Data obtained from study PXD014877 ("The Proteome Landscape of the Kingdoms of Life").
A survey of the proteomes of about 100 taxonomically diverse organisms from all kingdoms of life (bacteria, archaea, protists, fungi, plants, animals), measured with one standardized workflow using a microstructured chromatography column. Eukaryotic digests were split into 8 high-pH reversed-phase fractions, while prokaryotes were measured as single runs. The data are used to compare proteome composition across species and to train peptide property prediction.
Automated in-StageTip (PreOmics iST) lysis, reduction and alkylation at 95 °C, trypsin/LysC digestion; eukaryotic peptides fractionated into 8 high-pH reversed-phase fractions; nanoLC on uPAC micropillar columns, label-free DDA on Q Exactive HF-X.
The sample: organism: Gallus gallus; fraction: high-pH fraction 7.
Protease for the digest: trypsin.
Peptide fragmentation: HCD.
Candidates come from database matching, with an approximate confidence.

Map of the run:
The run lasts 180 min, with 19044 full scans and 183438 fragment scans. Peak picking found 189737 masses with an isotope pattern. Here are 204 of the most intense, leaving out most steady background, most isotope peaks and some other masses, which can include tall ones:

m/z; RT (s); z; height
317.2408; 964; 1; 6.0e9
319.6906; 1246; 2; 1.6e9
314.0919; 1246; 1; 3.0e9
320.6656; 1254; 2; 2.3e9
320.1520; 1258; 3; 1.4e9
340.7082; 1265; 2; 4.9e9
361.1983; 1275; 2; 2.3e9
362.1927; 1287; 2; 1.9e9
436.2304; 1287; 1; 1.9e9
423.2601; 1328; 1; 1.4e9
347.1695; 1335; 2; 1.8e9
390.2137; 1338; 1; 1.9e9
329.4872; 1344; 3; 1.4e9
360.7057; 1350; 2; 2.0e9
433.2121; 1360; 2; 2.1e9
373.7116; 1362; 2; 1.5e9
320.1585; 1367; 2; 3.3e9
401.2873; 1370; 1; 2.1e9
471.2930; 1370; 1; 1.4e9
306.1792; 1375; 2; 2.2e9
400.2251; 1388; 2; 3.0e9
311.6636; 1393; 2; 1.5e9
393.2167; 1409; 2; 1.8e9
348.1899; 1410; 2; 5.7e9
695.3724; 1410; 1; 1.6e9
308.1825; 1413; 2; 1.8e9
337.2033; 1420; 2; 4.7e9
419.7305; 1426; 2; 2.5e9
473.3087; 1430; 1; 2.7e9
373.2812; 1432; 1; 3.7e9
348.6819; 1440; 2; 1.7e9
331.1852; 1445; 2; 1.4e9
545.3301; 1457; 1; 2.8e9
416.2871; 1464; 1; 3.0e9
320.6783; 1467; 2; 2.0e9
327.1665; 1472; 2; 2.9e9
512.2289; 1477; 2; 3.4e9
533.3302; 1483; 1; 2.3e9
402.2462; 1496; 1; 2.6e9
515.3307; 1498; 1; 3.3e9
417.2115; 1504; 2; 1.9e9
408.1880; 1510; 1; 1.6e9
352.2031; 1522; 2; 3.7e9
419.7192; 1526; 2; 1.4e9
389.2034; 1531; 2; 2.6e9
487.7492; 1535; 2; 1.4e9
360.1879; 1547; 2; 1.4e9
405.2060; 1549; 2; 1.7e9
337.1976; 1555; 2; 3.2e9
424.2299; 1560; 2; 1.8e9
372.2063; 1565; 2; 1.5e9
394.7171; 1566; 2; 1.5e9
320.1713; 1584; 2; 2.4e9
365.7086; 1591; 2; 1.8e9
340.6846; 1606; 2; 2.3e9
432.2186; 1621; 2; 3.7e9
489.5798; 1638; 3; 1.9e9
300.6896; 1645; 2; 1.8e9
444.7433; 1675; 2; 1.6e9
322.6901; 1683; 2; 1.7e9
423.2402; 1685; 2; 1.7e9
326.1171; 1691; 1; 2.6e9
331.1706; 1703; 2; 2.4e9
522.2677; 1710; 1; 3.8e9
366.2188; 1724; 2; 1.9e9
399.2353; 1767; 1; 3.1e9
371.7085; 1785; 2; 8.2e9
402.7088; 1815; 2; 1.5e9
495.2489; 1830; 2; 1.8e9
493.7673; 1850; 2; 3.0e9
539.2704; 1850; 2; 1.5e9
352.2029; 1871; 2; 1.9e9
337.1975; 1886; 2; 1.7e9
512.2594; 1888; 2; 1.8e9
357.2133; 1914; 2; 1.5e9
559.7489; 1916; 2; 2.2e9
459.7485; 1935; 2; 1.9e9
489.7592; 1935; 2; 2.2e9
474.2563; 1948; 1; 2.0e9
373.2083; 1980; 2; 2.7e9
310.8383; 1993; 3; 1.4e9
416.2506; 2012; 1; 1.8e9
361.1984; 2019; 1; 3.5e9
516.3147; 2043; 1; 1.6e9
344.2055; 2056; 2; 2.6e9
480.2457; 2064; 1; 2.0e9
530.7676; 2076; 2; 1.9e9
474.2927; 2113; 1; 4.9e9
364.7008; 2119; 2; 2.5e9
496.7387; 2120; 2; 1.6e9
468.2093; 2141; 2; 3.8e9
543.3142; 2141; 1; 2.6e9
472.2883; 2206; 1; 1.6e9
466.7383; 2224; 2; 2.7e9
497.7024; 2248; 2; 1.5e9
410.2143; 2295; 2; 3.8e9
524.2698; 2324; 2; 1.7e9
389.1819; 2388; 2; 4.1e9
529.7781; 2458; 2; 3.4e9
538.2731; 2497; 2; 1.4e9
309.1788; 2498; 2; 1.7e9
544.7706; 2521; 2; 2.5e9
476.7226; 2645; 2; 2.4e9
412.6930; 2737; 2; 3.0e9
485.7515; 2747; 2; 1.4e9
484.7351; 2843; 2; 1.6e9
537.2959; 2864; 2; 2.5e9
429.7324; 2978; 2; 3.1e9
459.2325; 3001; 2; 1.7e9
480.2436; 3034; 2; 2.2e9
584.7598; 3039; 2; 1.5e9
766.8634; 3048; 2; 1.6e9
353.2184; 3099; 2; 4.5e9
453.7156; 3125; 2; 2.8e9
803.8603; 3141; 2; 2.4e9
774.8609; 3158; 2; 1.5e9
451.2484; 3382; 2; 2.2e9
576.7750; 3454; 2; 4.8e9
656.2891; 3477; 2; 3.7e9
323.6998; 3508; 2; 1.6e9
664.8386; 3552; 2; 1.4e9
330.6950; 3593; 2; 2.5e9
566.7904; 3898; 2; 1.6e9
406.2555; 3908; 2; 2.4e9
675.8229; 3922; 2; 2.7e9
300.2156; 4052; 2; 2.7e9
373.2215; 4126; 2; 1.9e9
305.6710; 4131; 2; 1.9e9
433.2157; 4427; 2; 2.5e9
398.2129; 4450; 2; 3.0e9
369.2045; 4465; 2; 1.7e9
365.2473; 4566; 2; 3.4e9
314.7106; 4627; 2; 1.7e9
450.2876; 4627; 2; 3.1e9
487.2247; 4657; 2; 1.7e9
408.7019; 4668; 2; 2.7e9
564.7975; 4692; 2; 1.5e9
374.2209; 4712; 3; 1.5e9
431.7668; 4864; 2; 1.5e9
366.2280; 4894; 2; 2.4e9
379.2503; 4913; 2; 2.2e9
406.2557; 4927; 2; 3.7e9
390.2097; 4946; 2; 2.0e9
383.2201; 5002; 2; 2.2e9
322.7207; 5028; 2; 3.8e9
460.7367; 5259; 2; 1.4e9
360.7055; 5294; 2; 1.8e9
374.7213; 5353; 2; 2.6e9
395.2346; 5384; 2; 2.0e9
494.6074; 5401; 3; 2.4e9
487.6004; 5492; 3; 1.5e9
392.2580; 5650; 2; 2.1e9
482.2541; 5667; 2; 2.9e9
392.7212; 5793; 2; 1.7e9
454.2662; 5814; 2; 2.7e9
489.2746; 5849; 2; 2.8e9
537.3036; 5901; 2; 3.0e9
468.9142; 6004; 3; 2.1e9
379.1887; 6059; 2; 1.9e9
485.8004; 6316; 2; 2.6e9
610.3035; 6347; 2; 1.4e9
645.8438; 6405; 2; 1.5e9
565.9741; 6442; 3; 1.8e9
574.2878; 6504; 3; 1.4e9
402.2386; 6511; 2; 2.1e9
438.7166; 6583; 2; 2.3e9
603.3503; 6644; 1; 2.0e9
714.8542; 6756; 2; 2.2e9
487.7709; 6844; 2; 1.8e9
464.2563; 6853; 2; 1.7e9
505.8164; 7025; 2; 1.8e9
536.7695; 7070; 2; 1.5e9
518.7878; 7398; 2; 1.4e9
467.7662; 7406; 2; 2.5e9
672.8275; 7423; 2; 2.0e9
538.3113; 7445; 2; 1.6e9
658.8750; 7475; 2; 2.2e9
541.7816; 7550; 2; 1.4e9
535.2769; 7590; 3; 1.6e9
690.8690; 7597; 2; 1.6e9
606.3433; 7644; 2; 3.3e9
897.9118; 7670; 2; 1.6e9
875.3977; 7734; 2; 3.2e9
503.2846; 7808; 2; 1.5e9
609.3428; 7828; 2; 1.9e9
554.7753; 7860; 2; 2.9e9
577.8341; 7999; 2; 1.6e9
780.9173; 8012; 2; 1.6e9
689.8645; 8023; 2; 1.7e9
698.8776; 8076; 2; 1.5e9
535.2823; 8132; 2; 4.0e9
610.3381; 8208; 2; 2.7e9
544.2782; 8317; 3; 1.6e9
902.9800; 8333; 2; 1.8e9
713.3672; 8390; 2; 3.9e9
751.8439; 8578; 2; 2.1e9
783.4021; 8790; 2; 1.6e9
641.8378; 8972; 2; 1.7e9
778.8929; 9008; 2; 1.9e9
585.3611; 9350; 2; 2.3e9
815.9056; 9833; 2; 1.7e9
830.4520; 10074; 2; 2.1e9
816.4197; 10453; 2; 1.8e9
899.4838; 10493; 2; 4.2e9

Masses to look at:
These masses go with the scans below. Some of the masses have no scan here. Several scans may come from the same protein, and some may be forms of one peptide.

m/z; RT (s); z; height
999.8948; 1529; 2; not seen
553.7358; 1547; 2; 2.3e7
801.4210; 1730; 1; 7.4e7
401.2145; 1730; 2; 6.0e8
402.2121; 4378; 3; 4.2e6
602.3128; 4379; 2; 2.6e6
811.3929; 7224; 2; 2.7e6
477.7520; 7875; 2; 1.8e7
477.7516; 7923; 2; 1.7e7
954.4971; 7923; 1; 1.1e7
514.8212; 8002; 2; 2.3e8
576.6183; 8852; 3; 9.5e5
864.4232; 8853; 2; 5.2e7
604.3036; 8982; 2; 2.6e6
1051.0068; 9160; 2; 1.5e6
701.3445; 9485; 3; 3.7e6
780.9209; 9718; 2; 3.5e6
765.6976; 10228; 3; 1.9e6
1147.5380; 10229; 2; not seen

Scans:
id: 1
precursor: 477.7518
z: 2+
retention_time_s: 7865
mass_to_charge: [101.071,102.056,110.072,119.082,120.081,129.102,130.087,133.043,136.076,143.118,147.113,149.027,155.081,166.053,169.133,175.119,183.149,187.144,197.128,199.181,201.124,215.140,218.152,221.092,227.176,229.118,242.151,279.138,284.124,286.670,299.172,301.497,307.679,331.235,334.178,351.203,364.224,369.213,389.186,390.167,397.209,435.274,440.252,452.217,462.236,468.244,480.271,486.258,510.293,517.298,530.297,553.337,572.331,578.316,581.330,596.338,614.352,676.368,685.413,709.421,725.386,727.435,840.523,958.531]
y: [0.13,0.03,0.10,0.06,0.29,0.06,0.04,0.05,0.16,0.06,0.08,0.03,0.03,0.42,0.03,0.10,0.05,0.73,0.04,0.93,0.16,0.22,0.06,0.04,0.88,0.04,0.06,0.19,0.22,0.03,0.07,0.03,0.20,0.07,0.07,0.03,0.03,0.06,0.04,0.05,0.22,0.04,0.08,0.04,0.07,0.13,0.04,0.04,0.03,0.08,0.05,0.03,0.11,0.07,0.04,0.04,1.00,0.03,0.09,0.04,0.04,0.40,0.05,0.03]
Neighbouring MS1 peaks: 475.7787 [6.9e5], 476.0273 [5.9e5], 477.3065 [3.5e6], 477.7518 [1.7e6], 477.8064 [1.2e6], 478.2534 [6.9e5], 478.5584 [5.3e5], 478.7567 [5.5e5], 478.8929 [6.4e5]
Fragment ions: 166.053 [y1 +M(+15.99)], 279.138 [y2 +L], 215.140 [b2 +TL], 676.368 [b6], 102.056 [y1-CH4SO], 389.186 [y3-H2O], 390.167 [y3-NH3], 197.128 [b2-H2O], 530.297 [b5-H2O], 187.144 [a2], 299.172 [int GLQ], 334.178 [int LYG], 462.236 [int YGLQ], 101.071 [imm. Q], 136.076 [imm. Y]
Best match: TLYGLQLM(+15.99)
Match confidence: uncertain
From: Bifunctional purine biosynthesis protein ATIC (ATIC, P31335), if the peptide is right

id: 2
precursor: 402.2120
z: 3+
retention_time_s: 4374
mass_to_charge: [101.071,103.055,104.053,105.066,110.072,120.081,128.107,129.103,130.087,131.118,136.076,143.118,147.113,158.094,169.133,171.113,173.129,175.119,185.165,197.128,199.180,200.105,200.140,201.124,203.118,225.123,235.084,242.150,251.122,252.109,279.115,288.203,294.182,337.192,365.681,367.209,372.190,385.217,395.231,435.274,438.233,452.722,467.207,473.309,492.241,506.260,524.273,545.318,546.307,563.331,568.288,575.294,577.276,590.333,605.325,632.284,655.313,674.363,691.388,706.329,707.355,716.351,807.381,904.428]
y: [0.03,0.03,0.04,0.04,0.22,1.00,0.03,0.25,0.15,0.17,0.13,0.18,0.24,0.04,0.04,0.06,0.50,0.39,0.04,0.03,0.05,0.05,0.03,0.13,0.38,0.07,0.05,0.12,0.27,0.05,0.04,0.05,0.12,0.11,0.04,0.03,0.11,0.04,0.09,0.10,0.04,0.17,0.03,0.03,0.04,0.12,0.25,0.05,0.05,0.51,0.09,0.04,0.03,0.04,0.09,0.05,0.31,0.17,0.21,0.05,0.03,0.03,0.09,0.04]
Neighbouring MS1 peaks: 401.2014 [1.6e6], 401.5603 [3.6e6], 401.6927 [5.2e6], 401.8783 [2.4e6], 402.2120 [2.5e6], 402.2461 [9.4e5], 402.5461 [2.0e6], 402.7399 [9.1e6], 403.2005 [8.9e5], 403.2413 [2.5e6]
Fragment ions: 147.113 [y1 +K], 438.233 [y3 +YQ], 575.294 [y4 +H], 706.329 [y5 +M], 807.381 [y6 +T], 904.428 [y7 +P], 452.722 [y7++], 201.124 [b2 +SI], 129.103 [y1-H2O], 130.087 [y1-NH3], 173.129 [a2], 467.207 [int PTMH], 101.071 [imm. Q], 104.053 [imm. M], 110.072 [imm. H], 136.076 [imm. Y]
Best match: SIVPTMHYQK picked at isotope +1
Match confidence: secure
From: Carnitine O-palmitoyltransferase 2, mitochondrial (CPT2, A0A8V0ZWG4)

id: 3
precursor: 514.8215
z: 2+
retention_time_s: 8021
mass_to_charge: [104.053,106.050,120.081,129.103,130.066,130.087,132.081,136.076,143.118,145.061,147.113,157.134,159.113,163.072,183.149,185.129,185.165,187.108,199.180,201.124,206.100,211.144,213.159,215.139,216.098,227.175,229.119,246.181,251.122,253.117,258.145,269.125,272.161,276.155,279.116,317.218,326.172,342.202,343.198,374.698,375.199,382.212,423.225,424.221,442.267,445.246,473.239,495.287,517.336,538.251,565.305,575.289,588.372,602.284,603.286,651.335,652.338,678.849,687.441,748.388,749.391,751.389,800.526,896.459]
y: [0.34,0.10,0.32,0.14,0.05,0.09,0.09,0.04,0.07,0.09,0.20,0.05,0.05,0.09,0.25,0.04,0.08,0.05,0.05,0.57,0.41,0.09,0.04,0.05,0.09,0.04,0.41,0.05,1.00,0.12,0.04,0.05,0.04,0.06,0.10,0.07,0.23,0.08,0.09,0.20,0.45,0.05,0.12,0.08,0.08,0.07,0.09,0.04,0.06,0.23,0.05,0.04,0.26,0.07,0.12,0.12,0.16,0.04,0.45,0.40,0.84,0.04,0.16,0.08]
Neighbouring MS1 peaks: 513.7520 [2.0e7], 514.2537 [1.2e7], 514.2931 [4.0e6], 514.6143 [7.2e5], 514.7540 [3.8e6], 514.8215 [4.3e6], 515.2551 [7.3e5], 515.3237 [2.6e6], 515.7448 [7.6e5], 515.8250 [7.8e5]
Fragment ions: 147.113 [y1 +K], 246.181 [y2 +V], 317.218 [y3 +A], 517.336 [y5 +TV], 588.372 [y6 +A], 687.441 [y7 +V], 800.526 [y8 +I], 229.119 [b2 +DL], 342.202 [b3 +I], 129.103 [y1-H2O], 130.087 [y1-NH3], 201.124 [a2], 272.161 [int VAT], 343.198 [int ATVA]
Best match: DLIVATVAVK
Match confidence: favoured
Close rivals: DLIVASIAVK [outside chance]
The evidence is split between these peptides.

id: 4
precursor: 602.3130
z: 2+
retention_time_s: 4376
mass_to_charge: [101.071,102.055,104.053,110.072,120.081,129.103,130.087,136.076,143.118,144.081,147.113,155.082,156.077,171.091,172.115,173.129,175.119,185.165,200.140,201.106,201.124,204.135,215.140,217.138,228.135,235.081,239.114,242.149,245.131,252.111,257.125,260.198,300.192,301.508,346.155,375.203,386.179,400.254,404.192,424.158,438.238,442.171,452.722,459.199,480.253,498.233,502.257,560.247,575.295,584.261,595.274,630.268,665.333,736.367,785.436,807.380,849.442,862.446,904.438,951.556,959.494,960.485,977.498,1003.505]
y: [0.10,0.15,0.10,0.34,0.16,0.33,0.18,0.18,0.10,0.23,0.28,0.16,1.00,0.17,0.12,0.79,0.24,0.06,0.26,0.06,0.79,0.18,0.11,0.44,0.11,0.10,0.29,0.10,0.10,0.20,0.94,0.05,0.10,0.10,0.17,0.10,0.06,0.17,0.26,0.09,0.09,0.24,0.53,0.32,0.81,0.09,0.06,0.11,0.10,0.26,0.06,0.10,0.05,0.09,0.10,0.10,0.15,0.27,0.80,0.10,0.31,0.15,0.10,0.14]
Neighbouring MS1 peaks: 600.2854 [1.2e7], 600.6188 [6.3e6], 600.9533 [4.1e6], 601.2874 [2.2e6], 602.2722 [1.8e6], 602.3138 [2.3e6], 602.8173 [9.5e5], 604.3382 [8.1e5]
Fragment ions: 147.113 [y1 +K], 438.238 [y3 +YQ], 575.295 [y4 +H], 807.380 [y6 +TM], 404.192 [y6++], 904.438 [y7 +P], 452.722 [y7++], 1003.505 [y8 +V], 502.257 [y8++], 201.124 [b2 +SI], 300.192 [b3 +V], 129.103 [y1-H2O], 130.087 [y1-NH3], 173.129 [a2], 630.268 [int PTMHY], 101.071 [imm. Q], 104.053 [imm. M], 110.072 [imm. H], 136.076 [imm. Y]
Best match: SIVPTMHYQK
Match confidence: secure
From: Carnitine O-palmitoyltransferase 2, mitochondrial (CPT2, A0A8V0ZWG4)

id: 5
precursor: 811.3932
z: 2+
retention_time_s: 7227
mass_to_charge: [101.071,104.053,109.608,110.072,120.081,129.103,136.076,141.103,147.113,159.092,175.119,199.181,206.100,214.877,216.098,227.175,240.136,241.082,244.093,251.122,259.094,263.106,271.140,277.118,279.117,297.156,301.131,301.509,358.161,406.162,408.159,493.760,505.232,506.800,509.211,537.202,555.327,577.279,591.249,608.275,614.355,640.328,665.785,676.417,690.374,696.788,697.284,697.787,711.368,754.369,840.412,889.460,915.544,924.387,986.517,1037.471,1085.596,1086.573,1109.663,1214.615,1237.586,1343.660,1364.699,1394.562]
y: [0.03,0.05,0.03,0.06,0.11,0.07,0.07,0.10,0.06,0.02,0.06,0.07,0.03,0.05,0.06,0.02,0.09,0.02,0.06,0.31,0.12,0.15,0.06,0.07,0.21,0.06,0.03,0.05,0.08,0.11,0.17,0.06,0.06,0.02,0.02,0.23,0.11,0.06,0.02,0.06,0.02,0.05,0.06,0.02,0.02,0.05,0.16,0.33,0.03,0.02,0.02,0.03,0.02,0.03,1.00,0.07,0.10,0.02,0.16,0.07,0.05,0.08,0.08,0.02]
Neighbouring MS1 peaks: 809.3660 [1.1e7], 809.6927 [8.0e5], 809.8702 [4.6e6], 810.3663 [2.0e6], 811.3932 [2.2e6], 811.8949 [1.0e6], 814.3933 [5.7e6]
Fragment ions: 147.113 [y1 +K], 577.279 [y5], 690.374 [y6 +L], 889.460 [y8 +AQ], 986.517 [y9 +P], 493.760 [y9++], 1085.596 [y10 +V], 1214.615 [y11 +E], 1343.660 [y12 +E], 279.117 [b2 +MF], 408.159 [b3 +E], 537.202 [b4 +E], 129.103 [y1-H2O], 251.122 [a2], 509.211 [a4], 241.082 [int EE-H2O], 259.094 [int EE], 277.118 [int FE], 297.156 [int PAQ], 358.161 [int EEV], 406.162 [int FEE], 505.232 [int FEEV], 640.328 [int PAQLTE], 101.071 [imm. Q], 104.053 [imm. M], 120.081 [imm. F]
Best match: MFEEVPAQLTEAEK
Match confidence: secure
From: Bifunctional purine biosynthesis protein ATIC (ATIC, P31335)

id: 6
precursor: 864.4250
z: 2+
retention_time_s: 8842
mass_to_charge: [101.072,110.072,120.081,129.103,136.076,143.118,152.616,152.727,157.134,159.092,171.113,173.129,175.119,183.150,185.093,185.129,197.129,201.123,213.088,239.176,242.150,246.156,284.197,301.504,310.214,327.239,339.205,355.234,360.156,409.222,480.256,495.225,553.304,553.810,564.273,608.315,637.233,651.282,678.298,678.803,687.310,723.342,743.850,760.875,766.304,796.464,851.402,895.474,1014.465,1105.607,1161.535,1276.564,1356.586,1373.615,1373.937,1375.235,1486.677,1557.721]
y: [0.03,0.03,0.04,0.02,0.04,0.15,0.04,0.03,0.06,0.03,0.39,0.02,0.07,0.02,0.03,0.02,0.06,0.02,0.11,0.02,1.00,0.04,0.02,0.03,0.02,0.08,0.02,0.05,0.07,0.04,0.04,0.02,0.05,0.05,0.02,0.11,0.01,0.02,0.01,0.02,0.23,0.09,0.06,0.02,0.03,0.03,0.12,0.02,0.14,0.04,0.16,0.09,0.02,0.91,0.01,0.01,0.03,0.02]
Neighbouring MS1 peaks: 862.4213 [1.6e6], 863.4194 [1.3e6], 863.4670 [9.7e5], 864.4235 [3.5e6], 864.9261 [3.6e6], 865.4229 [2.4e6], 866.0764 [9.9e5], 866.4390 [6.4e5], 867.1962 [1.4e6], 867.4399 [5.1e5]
Fragment ions: 175.119 [y1 +R], 246.156 [y2 +A], 409.222 [y3 +Y], 480.256 [y4 +A], 608.315 [y5 +Q], 723.342 [y6 +D], 851.402 [y7 +Q], 1014.465 [y8 +Y], 1161.535 [y9 +F], 1276.564 [y10 +D], 1373.615 [y11 +P], 687.310 [y11++], 743.850 [y12++ +L], 171.113 [b2 +GI], 242.150 [b3 +A], 355.234 [b4 +L], 1356.586 [y11-NH3], 678.298 [y11-H2O++], 678.803 [y11-NH3++], 143.118 [a2], 327.239 [a4], 157.134 [int IA-CO], 185.093 [int PD-CO], 185.129 [int IA], 213.088 [int PD], 360.156 [int PDF], 651.282 [int PDFYQ], 766.304 [int PDFYQD], 101.072 [imm. Q], 120.081 [imm. F], 136.076 [imm. Y]
Best match: GIALPDFYQDQAYAR
Match confidence: secure
From: Carnitine O-palmitoyltransferase 2, mitochondrial (CPT2, A0A8V0ZWG4)

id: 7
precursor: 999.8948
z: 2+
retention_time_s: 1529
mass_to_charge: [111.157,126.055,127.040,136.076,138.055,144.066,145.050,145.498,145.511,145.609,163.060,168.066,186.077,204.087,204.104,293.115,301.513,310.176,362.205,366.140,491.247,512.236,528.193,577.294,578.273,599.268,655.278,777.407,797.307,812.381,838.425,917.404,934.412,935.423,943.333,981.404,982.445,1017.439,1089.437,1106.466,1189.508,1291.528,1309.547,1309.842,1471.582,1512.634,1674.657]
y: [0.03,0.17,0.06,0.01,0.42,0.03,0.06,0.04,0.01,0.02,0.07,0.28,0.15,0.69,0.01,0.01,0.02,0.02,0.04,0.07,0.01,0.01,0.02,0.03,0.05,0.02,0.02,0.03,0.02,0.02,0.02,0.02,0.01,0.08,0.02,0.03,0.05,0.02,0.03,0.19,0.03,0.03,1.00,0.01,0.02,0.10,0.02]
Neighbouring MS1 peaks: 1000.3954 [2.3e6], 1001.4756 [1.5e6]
Fragment ions: 310.176 [y2 +YK], 512.236 [y4 +SD], 599.268 [y5 +S], 293.115 [b2 +YE], 943.333 [b8-NH3], 138.055 [oxonium HexNAc fragment], 144.066 [oxonium HexNAc fragment], 168.066 [oxonium HexNAc-2H2O], 186.077 [oxonium HexNAc-H2O], 204.087 [oxonium HexNAc], 366.140 [oxonium HexHexNAc], 528.193 [oxonium Hex2HexNAc], 655.278 [Y1++], 1106.466 [Y0], 1309.547 [Y1], 1512.634 [Y2], 136.076 [imm. Y]
Best match: YETN(+892.32)SSDYK
Match confidence: probable
From: Lysosome-associated membrane glycoprotein 2 (LAMP2, Q90617)

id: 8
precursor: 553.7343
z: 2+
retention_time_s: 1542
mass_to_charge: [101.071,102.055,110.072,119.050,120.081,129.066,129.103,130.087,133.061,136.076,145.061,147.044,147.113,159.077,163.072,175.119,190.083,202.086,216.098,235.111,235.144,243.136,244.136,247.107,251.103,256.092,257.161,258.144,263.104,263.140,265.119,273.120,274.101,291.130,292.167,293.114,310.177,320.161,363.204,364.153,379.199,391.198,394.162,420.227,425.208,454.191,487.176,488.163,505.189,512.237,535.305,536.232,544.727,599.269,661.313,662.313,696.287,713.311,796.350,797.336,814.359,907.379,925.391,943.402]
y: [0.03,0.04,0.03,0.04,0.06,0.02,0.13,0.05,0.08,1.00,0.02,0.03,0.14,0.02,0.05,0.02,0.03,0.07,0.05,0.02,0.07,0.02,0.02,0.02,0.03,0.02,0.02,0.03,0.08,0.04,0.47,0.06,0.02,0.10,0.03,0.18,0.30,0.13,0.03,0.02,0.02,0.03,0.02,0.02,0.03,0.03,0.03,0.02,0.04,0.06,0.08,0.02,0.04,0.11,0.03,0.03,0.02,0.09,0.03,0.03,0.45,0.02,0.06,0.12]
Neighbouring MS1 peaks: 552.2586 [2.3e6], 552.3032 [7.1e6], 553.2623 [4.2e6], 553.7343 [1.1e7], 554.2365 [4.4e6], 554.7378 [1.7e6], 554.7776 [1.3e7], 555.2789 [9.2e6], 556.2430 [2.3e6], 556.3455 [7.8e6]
Fragment ions: 147.113 [y1 +K], 310.177 [y2 +Y], 425.208 [y3 +D], 512.237 [y4 +S], 599.269 [y5 +S], 713.311 [y6 +N], 814.359 [y7 +T], 943.402 [y8 +E], 293.114 [b2 +YE], 394.162 [b3 +T], 129.103 [y1-H2O], 130.087 [y1-NH3], 292.167 [y2-H2O], 291.130 [y5-H2O++], 696.287 [y6-NH3], 796.350 [y7-H2O], 797.336 [y7-NH3], 925.391 [y8-H2O], 265.119 [a2], 544.727 [p-H2O++], 216.098 [int TN], 102.055 [imm. E], 136.076 [imm. Y]
Best match: YETNSSDYK
Match confidence: secure
From: Lysosome-associated membrane glycoprotein 2 (LAMP2, Q90617)

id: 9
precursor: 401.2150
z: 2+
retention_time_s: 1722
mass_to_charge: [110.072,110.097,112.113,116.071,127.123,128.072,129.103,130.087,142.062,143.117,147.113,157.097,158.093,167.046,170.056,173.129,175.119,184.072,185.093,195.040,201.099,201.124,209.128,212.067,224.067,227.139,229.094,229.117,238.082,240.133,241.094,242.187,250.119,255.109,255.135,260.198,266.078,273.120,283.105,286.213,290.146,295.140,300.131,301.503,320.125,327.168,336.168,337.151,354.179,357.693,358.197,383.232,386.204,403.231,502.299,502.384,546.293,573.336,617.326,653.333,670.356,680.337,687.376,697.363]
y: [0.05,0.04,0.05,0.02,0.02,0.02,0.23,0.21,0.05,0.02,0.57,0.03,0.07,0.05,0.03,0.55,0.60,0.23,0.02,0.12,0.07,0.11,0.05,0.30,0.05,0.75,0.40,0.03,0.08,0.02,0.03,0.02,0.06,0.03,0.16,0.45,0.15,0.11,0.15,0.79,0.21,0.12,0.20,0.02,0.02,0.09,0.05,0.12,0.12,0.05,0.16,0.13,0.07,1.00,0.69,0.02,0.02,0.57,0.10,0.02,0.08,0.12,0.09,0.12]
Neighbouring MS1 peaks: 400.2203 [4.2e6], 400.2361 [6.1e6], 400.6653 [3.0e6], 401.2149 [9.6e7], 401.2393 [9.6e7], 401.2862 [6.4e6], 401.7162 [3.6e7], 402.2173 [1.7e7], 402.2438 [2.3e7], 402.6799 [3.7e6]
Fragment ions: 175.119 [y1 +R], 290.146 [y2 +D], 403.231 [y3 +I], 502.299 [y4 +V], 573.336 [y5 +A], 687.376 [y6 +N], 229.094 [b2 +NN], 300.131 [b3 +A], 158.093 [y1-NH3], 273.120 [y2-NH3], 386.204 [y3-NH3], 670.356 [y6-NH3], 212.067 [b2-NH3], 283.105 [b3-NH3], 201.099 [a2], 201.124 [int ID-CO], 229.117 [int ID]
Best match: NNAVIDR
Match confidence: probable
From: Bifunctional purine biosynthesis protein ATIC (ATIC, P31335)

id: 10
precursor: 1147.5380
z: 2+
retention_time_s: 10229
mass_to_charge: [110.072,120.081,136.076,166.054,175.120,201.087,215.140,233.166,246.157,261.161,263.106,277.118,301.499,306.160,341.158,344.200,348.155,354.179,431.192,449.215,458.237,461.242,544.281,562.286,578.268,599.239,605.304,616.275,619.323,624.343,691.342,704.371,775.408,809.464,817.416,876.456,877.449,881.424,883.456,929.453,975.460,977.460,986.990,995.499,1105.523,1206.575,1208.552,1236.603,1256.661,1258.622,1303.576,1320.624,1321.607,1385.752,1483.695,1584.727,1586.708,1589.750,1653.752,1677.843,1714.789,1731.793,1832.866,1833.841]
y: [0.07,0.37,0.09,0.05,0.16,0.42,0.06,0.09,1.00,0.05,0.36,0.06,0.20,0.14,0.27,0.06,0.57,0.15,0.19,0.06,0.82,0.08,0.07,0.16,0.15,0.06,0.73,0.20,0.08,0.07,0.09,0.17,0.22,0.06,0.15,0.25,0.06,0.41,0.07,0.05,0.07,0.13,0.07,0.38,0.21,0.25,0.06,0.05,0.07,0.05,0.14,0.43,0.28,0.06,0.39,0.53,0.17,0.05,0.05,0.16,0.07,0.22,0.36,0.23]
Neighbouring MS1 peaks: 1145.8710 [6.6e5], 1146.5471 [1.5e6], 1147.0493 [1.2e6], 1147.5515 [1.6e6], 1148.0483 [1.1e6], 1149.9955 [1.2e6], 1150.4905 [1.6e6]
Fragment ions: 175.120 [y1 +R], 246.157 [y2 +A], 458.237 [y4 +PD], 605.304 [y5 +F], 704.371 [y6 +V], 775.408 [y7 +A], 876.456 [y8 +T], 1105.523 [y10 +ND], 1206.575 [y11 +T], 1320.624 [y12 +N], 1483.695 [y13 +Y], 1584.727 [y14 +T], 1731.793 [y15 +F], 1832.866 [y16 +T], 201.087 [b2 +AE], 348.155 [b3 +F], 461.242 [b4 +I], 562.286 [b5 +T], 1303.576 [y12-NH3], 1714.789 [y15-NH3], 544.281 [b5-H2O], 691.342 [b6-H2O], 215.140 [int IT], 233.166 [int FI-CO], 261.161 [int FI], 277.118 [int EF], 344.200 [int VFP], 431.192 [int FPDA], 120.081 [imm. F], 136.076 [imm. Y]
Best match: AEFITFTYNTNDTAVFPDAR picked at isotope +1
Match confidence: secure
From: Lysosome-associated membrane glycoprotein 2 (LAMP2, Q90617)

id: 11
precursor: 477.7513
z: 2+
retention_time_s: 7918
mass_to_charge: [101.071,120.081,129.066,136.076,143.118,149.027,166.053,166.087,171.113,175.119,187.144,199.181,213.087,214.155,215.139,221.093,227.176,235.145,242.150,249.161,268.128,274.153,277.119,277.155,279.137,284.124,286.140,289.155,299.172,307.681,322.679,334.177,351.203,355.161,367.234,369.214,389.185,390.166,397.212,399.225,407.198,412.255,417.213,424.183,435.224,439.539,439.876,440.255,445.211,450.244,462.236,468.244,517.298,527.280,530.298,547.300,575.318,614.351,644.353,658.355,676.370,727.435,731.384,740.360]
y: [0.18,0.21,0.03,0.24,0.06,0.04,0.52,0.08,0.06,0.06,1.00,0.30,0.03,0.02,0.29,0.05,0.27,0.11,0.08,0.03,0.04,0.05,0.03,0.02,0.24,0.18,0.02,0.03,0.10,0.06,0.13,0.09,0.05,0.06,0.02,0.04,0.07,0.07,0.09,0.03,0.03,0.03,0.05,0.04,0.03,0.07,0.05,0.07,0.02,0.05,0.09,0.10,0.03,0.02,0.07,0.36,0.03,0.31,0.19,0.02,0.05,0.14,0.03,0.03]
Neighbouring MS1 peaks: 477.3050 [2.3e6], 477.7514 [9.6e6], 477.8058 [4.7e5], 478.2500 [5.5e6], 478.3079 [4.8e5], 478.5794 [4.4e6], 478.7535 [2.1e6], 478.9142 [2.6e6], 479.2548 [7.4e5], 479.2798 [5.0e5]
Fragment ions: 166.053 [y1 +M(+15.99)], 279.137 [y2 +L], 407.198 [y3 +Q], 740.360 [y6 +YGL], 215.139 [b2 +TL], 435.224 [b4 +YG], 676.370 [b6 +LQ], 389.185 [y3-H2O], 390.166 [y3-NH3], 417.213 [b4-H2O], 530.298 [b5-H2O], 658.355 [b6-H2O], 187.144 [a2], 299.172 [int GLQ], 334.177 [int LYG], 412.255 [int GLQL], 462.236 [int YGLQ], 101.071 [imm. Q], 136.076 [imm. Y]
Best match: TLYGLQLM(+15.99)
Match confidence: secure
From: Bifunctional purine biosynthesis protein ATIC (ATIC, P31335)

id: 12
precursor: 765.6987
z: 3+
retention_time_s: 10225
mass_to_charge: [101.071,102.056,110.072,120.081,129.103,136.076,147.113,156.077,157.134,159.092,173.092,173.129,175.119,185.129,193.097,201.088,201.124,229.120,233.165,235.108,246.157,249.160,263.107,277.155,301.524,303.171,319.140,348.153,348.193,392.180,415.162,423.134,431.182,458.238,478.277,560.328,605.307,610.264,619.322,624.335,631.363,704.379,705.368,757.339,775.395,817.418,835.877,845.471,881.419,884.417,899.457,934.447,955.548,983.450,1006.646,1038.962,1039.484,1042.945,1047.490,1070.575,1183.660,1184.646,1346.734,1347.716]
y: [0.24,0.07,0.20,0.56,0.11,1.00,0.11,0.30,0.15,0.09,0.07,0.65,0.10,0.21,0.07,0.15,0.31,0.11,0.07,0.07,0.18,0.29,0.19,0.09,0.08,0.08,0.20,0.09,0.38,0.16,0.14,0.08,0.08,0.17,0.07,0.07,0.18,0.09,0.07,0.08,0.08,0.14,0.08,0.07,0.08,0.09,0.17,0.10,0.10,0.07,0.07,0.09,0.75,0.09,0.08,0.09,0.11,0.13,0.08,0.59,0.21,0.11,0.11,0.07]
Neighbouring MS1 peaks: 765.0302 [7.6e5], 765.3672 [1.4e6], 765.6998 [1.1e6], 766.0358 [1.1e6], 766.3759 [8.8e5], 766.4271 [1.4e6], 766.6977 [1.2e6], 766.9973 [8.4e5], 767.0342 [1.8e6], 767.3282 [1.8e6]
Fragment ions: 175.119 [y1 +R], 246.157 [y2 +A], 458.238 [y4 +PD], 605.307 [y5 +F], 704.379 [y6 +V], 201.088 [b2 +AE], 348.153 [b3 +F], 173.092 [a2], 102.056 [imm. E], 120.081 [imm. F], 136.076 [imm. Y]
Best match: AEFITFTYNTNDTAVFPDAR picked at isotope +2
Match confidence: probable
From: Lysosome-associated membrane glycoprotein 2 (LAMP2, Q90617)

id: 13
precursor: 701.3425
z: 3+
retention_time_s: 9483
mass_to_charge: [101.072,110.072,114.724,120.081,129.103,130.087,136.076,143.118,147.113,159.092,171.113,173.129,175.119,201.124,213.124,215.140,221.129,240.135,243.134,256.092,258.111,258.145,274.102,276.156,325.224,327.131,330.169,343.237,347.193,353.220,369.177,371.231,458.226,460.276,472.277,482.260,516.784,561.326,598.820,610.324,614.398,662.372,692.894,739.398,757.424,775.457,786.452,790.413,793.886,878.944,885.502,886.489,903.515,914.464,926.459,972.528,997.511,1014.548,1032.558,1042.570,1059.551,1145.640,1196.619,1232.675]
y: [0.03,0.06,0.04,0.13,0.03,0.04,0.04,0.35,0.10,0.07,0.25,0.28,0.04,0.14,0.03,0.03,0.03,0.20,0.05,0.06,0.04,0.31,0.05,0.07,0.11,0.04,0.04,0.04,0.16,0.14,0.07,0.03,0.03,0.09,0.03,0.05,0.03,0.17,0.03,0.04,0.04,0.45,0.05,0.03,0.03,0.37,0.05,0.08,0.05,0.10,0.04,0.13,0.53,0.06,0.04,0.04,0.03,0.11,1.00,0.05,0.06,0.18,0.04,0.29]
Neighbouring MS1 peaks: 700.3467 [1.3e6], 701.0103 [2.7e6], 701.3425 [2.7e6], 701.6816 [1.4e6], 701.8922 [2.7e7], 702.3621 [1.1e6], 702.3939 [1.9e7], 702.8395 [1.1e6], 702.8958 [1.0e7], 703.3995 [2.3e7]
Fragment ions: 175.119 [y1 +R], 614.398 [y6], 786.452 [y8 +GD], 972.528 [y9 +W], 1059.551 [y10 +S], 1196.619 [y11 +H], 598.820 [y11++], 793.886 [y14++ +NFE], 878.944 [y16++ +GI], 914.464 [y17++ +A], 274.102 [b3 +DGT], 256.092 [b3-H2O], 327.131 [b4-H2O], 110.072 [imm. H], 120.081 [imm. F], 159.092 [imm. W]
Best match: DGTAGINFEHSWGDGVAVLR picked at isotope +1
Match confidence: probable
From: Carnitine O-palmitoyltransferase 2, mitochondrial (CPT2, A0A8V0ZWG4)

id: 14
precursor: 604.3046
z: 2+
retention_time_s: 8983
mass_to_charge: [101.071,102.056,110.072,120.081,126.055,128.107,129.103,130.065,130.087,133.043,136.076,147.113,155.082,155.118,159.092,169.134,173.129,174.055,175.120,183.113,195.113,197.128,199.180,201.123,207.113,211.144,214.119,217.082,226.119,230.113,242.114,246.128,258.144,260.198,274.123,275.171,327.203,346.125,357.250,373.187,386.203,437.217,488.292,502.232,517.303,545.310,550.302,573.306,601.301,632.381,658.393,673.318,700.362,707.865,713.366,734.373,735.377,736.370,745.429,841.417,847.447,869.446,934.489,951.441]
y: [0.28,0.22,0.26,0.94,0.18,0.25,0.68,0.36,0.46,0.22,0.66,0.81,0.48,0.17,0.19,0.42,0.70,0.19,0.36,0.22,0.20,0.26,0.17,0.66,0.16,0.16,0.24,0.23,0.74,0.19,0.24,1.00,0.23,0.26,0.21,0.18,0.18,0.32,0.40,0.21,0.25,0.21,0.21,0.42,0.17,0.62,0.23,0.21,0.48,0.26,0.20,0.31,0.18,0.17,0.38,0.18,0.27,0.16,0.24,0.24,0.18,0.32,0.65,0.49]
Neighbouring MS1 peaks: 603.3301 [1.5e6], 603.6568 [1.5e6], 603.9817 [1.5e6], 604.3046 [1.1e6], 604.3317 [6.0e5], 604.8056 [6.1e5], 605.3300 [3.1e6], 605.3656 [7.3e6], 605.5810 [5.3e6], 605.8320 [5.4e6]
Fragment ions: 147.113 [y1 +K], 260.198 [y2 +I], 357.250 [y3 +P], 734.373 [y6 +DDF], 934.489 [y8 +SL], 274.123 [b2 +C(+57.02)L], 129.103 [y1-H2O], 130.087 [y1-NH3], 133.043 [a1], 246.128 [a2], 120.081 [imm. F]
Best match: C(+57.02)LSLDDFPIK
Match confidence: secure
From: Carnitine O-palmitoyltransferase 2, mitochondrial (CPT2, A0A8V0ZWG4)

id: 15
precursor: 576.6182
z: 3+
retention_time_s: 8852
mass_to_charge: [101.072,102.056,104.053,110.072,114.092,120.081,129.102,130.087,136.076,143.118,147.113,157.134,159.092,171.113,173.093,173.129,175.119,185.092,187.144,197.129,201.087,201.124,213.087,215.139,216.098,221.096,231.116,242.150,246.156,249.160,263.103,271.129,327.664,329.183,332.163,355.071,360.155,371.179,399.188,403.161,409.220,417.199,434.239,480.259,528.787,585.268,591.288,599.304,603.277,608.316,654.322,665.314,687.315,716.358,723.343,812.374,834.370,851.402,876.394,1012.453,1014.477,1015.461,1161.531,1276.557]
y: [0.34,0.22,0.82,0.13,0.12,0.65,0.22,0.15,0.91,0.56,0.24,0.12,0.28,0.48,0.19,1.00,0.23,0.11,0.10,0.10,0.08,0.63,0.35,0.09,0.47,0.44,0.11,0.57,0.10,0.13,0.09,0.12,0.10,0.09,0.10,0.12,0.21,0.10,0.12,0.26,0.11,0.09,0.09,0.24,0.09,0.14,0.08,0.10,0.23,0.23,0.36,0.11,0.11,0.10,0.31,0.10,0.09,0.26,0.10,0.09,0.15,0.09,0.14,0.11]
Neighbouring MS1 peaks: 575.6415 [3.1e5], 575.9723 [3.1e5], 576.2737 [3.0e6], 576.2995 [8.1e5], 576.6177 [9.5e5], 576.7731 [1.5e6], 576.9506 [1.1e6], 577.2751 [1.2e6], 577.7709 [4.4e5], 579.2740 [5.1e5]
Same neutral mass as scan 6, in a different charge state and at about the same time. The peaks in common include scan 6's y3, y4, y5, y6, y7, y9, y10 and y11++.
Fragment ions: 175.119 [y1 +R], 246.156 [y2 +A], 409.220 [y3 +Y], 480.259 [y4 +A], 608.316 [y5 +Q], 723.343 [y6 +D], 851.402 [y7 +Q], 1161.531 [y9 +FY], 1276.557 [y10 +D], 687.315 [y11++ +P], 171.113 [b2 +GI], 242.150 [b3 +A], 591.288 [y5-NH3], 834.370 [y7-NH3], 417.199 [y7-H2O++], 143.118 [a2], 360.155 [int PDF], 101.072 [imm. Q], 120.081 [imm. F], 136.076 [imm. Y]
Best match: GIALPDFYQDQAYAR
Match confidence: secure
From: Carnitine O-palmitoyltransferase 2, mitochondrial (CPT2, A0A8V0ZWG4)

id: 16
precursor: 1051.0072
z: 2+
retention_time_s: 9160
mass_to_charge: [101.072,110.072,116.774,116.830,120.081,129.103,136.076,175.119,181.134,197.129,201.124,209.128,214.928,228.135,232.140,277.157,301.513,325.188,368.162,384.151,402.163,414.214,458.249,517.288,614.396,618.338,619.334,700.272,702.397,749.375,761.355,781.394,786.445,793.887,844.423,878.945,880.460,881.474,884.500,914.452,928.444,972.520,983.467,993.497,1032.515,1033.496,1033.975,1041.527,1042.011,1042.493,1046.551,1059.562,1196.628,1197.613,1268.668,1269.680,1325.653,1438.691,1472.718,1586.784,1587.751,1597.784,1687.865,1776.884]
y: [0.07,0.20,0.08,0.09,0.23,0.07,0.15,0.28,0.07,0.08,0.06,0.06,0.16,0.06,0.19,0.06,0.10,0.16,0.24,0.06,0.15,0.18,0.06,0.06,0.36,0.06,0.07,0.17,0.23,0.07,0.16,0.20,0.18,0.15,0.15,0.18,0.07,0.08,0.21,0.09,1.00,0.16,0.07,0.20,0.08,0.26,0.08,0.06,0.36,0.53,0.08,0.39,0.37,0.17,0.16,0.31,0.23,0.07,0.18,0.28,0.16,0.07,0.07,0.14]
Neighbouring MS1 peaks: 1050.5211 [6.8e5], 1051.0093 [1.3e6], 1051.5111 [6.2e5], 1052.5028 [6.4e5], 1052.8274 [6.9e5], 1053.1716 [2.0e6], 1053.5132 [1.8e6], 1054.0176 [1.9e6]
Fragment ions: 175.119 [y1 +R], 614.396 [y6], 786.445 [y8 +GD], 972.520 [y9 +W], 1059.562 [y10 +S], 1196.628 [y11 +H], 1325.653 [y12 +E], 1472.718 [y13 +F], 1586.784 [y14 +N], 793.887 [y14++], 878.945 [y16++ +GI], 914.452 [y17++ +A], 993.497 [y19++ +GT], 402.163 [b5], 1041.527 [y10-H2O], 384.151 [b5-H2O], 1042.011 [p-H2O++], 1042.493 [p-NH3++], 228.135 [int IN], 110.072 [imm. H], 120.081 [imm. F]
Best match: DGTAGINFEHSWGDGVAVLR
Match confidence: secure
From: Carnitine O-palmitoyltransferase 2, mitochondrial (CPT2, A0A8V0ZWG4)

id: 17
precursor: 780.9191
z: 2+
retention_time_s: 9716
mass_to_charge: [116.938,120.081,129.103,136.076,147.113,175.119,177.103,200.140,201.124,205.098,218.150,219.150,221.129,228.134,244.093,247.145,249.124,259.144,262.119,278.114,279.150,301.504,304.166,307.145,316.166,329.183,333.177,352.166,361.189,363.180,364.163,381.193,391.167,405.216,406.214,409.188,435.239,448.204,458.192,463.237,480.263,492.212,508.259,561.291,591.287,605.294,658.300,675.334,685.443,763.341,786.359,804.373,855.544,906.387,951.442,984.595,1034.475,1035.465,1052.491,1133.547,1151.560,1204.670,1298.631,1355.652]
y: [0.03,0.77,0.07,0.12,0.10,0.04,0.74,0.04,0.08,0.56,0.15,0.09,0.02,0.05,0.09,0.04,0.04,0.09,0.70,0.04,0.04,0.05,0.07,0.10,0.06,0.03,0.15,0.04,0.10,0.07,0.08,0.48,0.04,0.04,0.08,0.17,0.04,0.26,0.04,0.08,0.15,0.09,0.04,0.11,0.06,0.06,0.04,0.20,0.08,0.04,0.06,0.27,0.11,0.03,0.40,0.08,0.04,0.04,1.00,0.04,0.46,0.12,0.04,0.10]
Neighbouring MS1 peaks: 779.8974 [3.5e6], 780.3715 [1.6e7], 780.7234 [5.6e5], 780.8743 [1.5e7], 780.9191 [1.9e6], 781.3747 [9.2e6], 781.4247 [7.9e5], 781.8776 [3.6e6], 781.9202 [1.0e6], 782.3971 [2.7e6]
Fragment ions: 175.119 [y1 +R], 685.443 [y7], 855.544 [y9 +GI], 984.595 [y10 +E], 1204.670 [y12 +GY], 244.093 [b3 +GEG], 763.341 [b8], 136.076 [imm. Y]
Best match: GEGLGYEGIGLGIGLR
Match confidence: uncertain
Close rivals: GEGLGYEGLGLGIGLR [uncertain]
The I/L forms fit the peaks equally well.
From: Histone-lysine N-methyltransferase SETD1B (SETD1B, Q5F3P8)

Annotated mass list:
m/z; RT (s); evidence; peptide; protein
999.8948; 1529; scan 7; YETN(+892.32)SSDYK; LAMP2
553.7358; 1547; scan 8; YETNSSDYK; LAMP2
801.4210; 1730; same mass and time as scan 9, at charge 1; NNAVIDR; ATIC
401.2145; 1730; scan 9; NNAVIDR; ATIC
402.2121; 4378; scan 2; SIVPTMHYQK picked at isotope +1; CPT2
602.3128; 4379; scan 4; SIVPTMHYQK; CPT2
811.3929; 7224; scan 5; MFEEVPAQLTEAEK; ATIC
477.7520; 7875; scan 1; TLYGLQLM(+15.99) (only a guess); ATIC, if the peptide is right
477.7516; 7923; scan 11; TLYGLQLM(+15.99); ATIC
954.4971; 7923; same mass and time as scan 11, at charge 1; TLYGLQLM(+15.99); ATIC
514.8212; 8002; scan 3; DLIVATVAVK (uncertain); -
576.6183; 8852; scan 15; GIALPDFYQDQAYAR; CPT2
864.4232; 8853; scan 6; GIALPDFYQDQAYAR; CPT2
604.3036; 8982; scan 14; C(+57.02)LSLDDFPIK; CPT2
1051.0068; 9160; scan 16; DGTAGINFEHSWGDGVAVLR; CPT2
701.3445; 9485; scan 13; DGTAGINFEHSWGDGVAVLR picked at isotope +1; CPT2
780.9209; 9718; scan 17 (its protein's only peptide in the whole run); GEGLGYEGIGLGIGLR (I or L uncertain); SETD1B (rests on one peptide)
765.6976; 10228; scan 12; AEFITFTYNTNDTAVFPDAR picked at isotope +2; LAMP2
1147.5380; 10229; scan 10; AEFITFTYNTNDTAVFPDAR picked at isotope +1; LAMP2

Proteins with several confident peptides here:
- Scans 2, 4, 6, 13, 14, 15 and 16: 4 peptides of Carnitine O-palmitoyltransferase 2, mitochondrial (CPT2, A0A8V0ZWG4). These scans cover residues 32-41, 318-327, 357-376 and 561-575 of its 671 residues.
- Scans 5, 9 and 11: 3 peptides of Bifunctional purine biosynthesis protein ATIC (ATIC, P31335). These scans cover residues 381-388, 392-398 and 512-525 of its 593 residues. Scan 1 may belong here too.
- Scans 7, 8, 10 and 12: 2 peptides of Lysosome-associated membrane glycoprotein 2 (LAMP2, Q90617). These scans cover residues 53-61 and 110-129 of its 425 residues.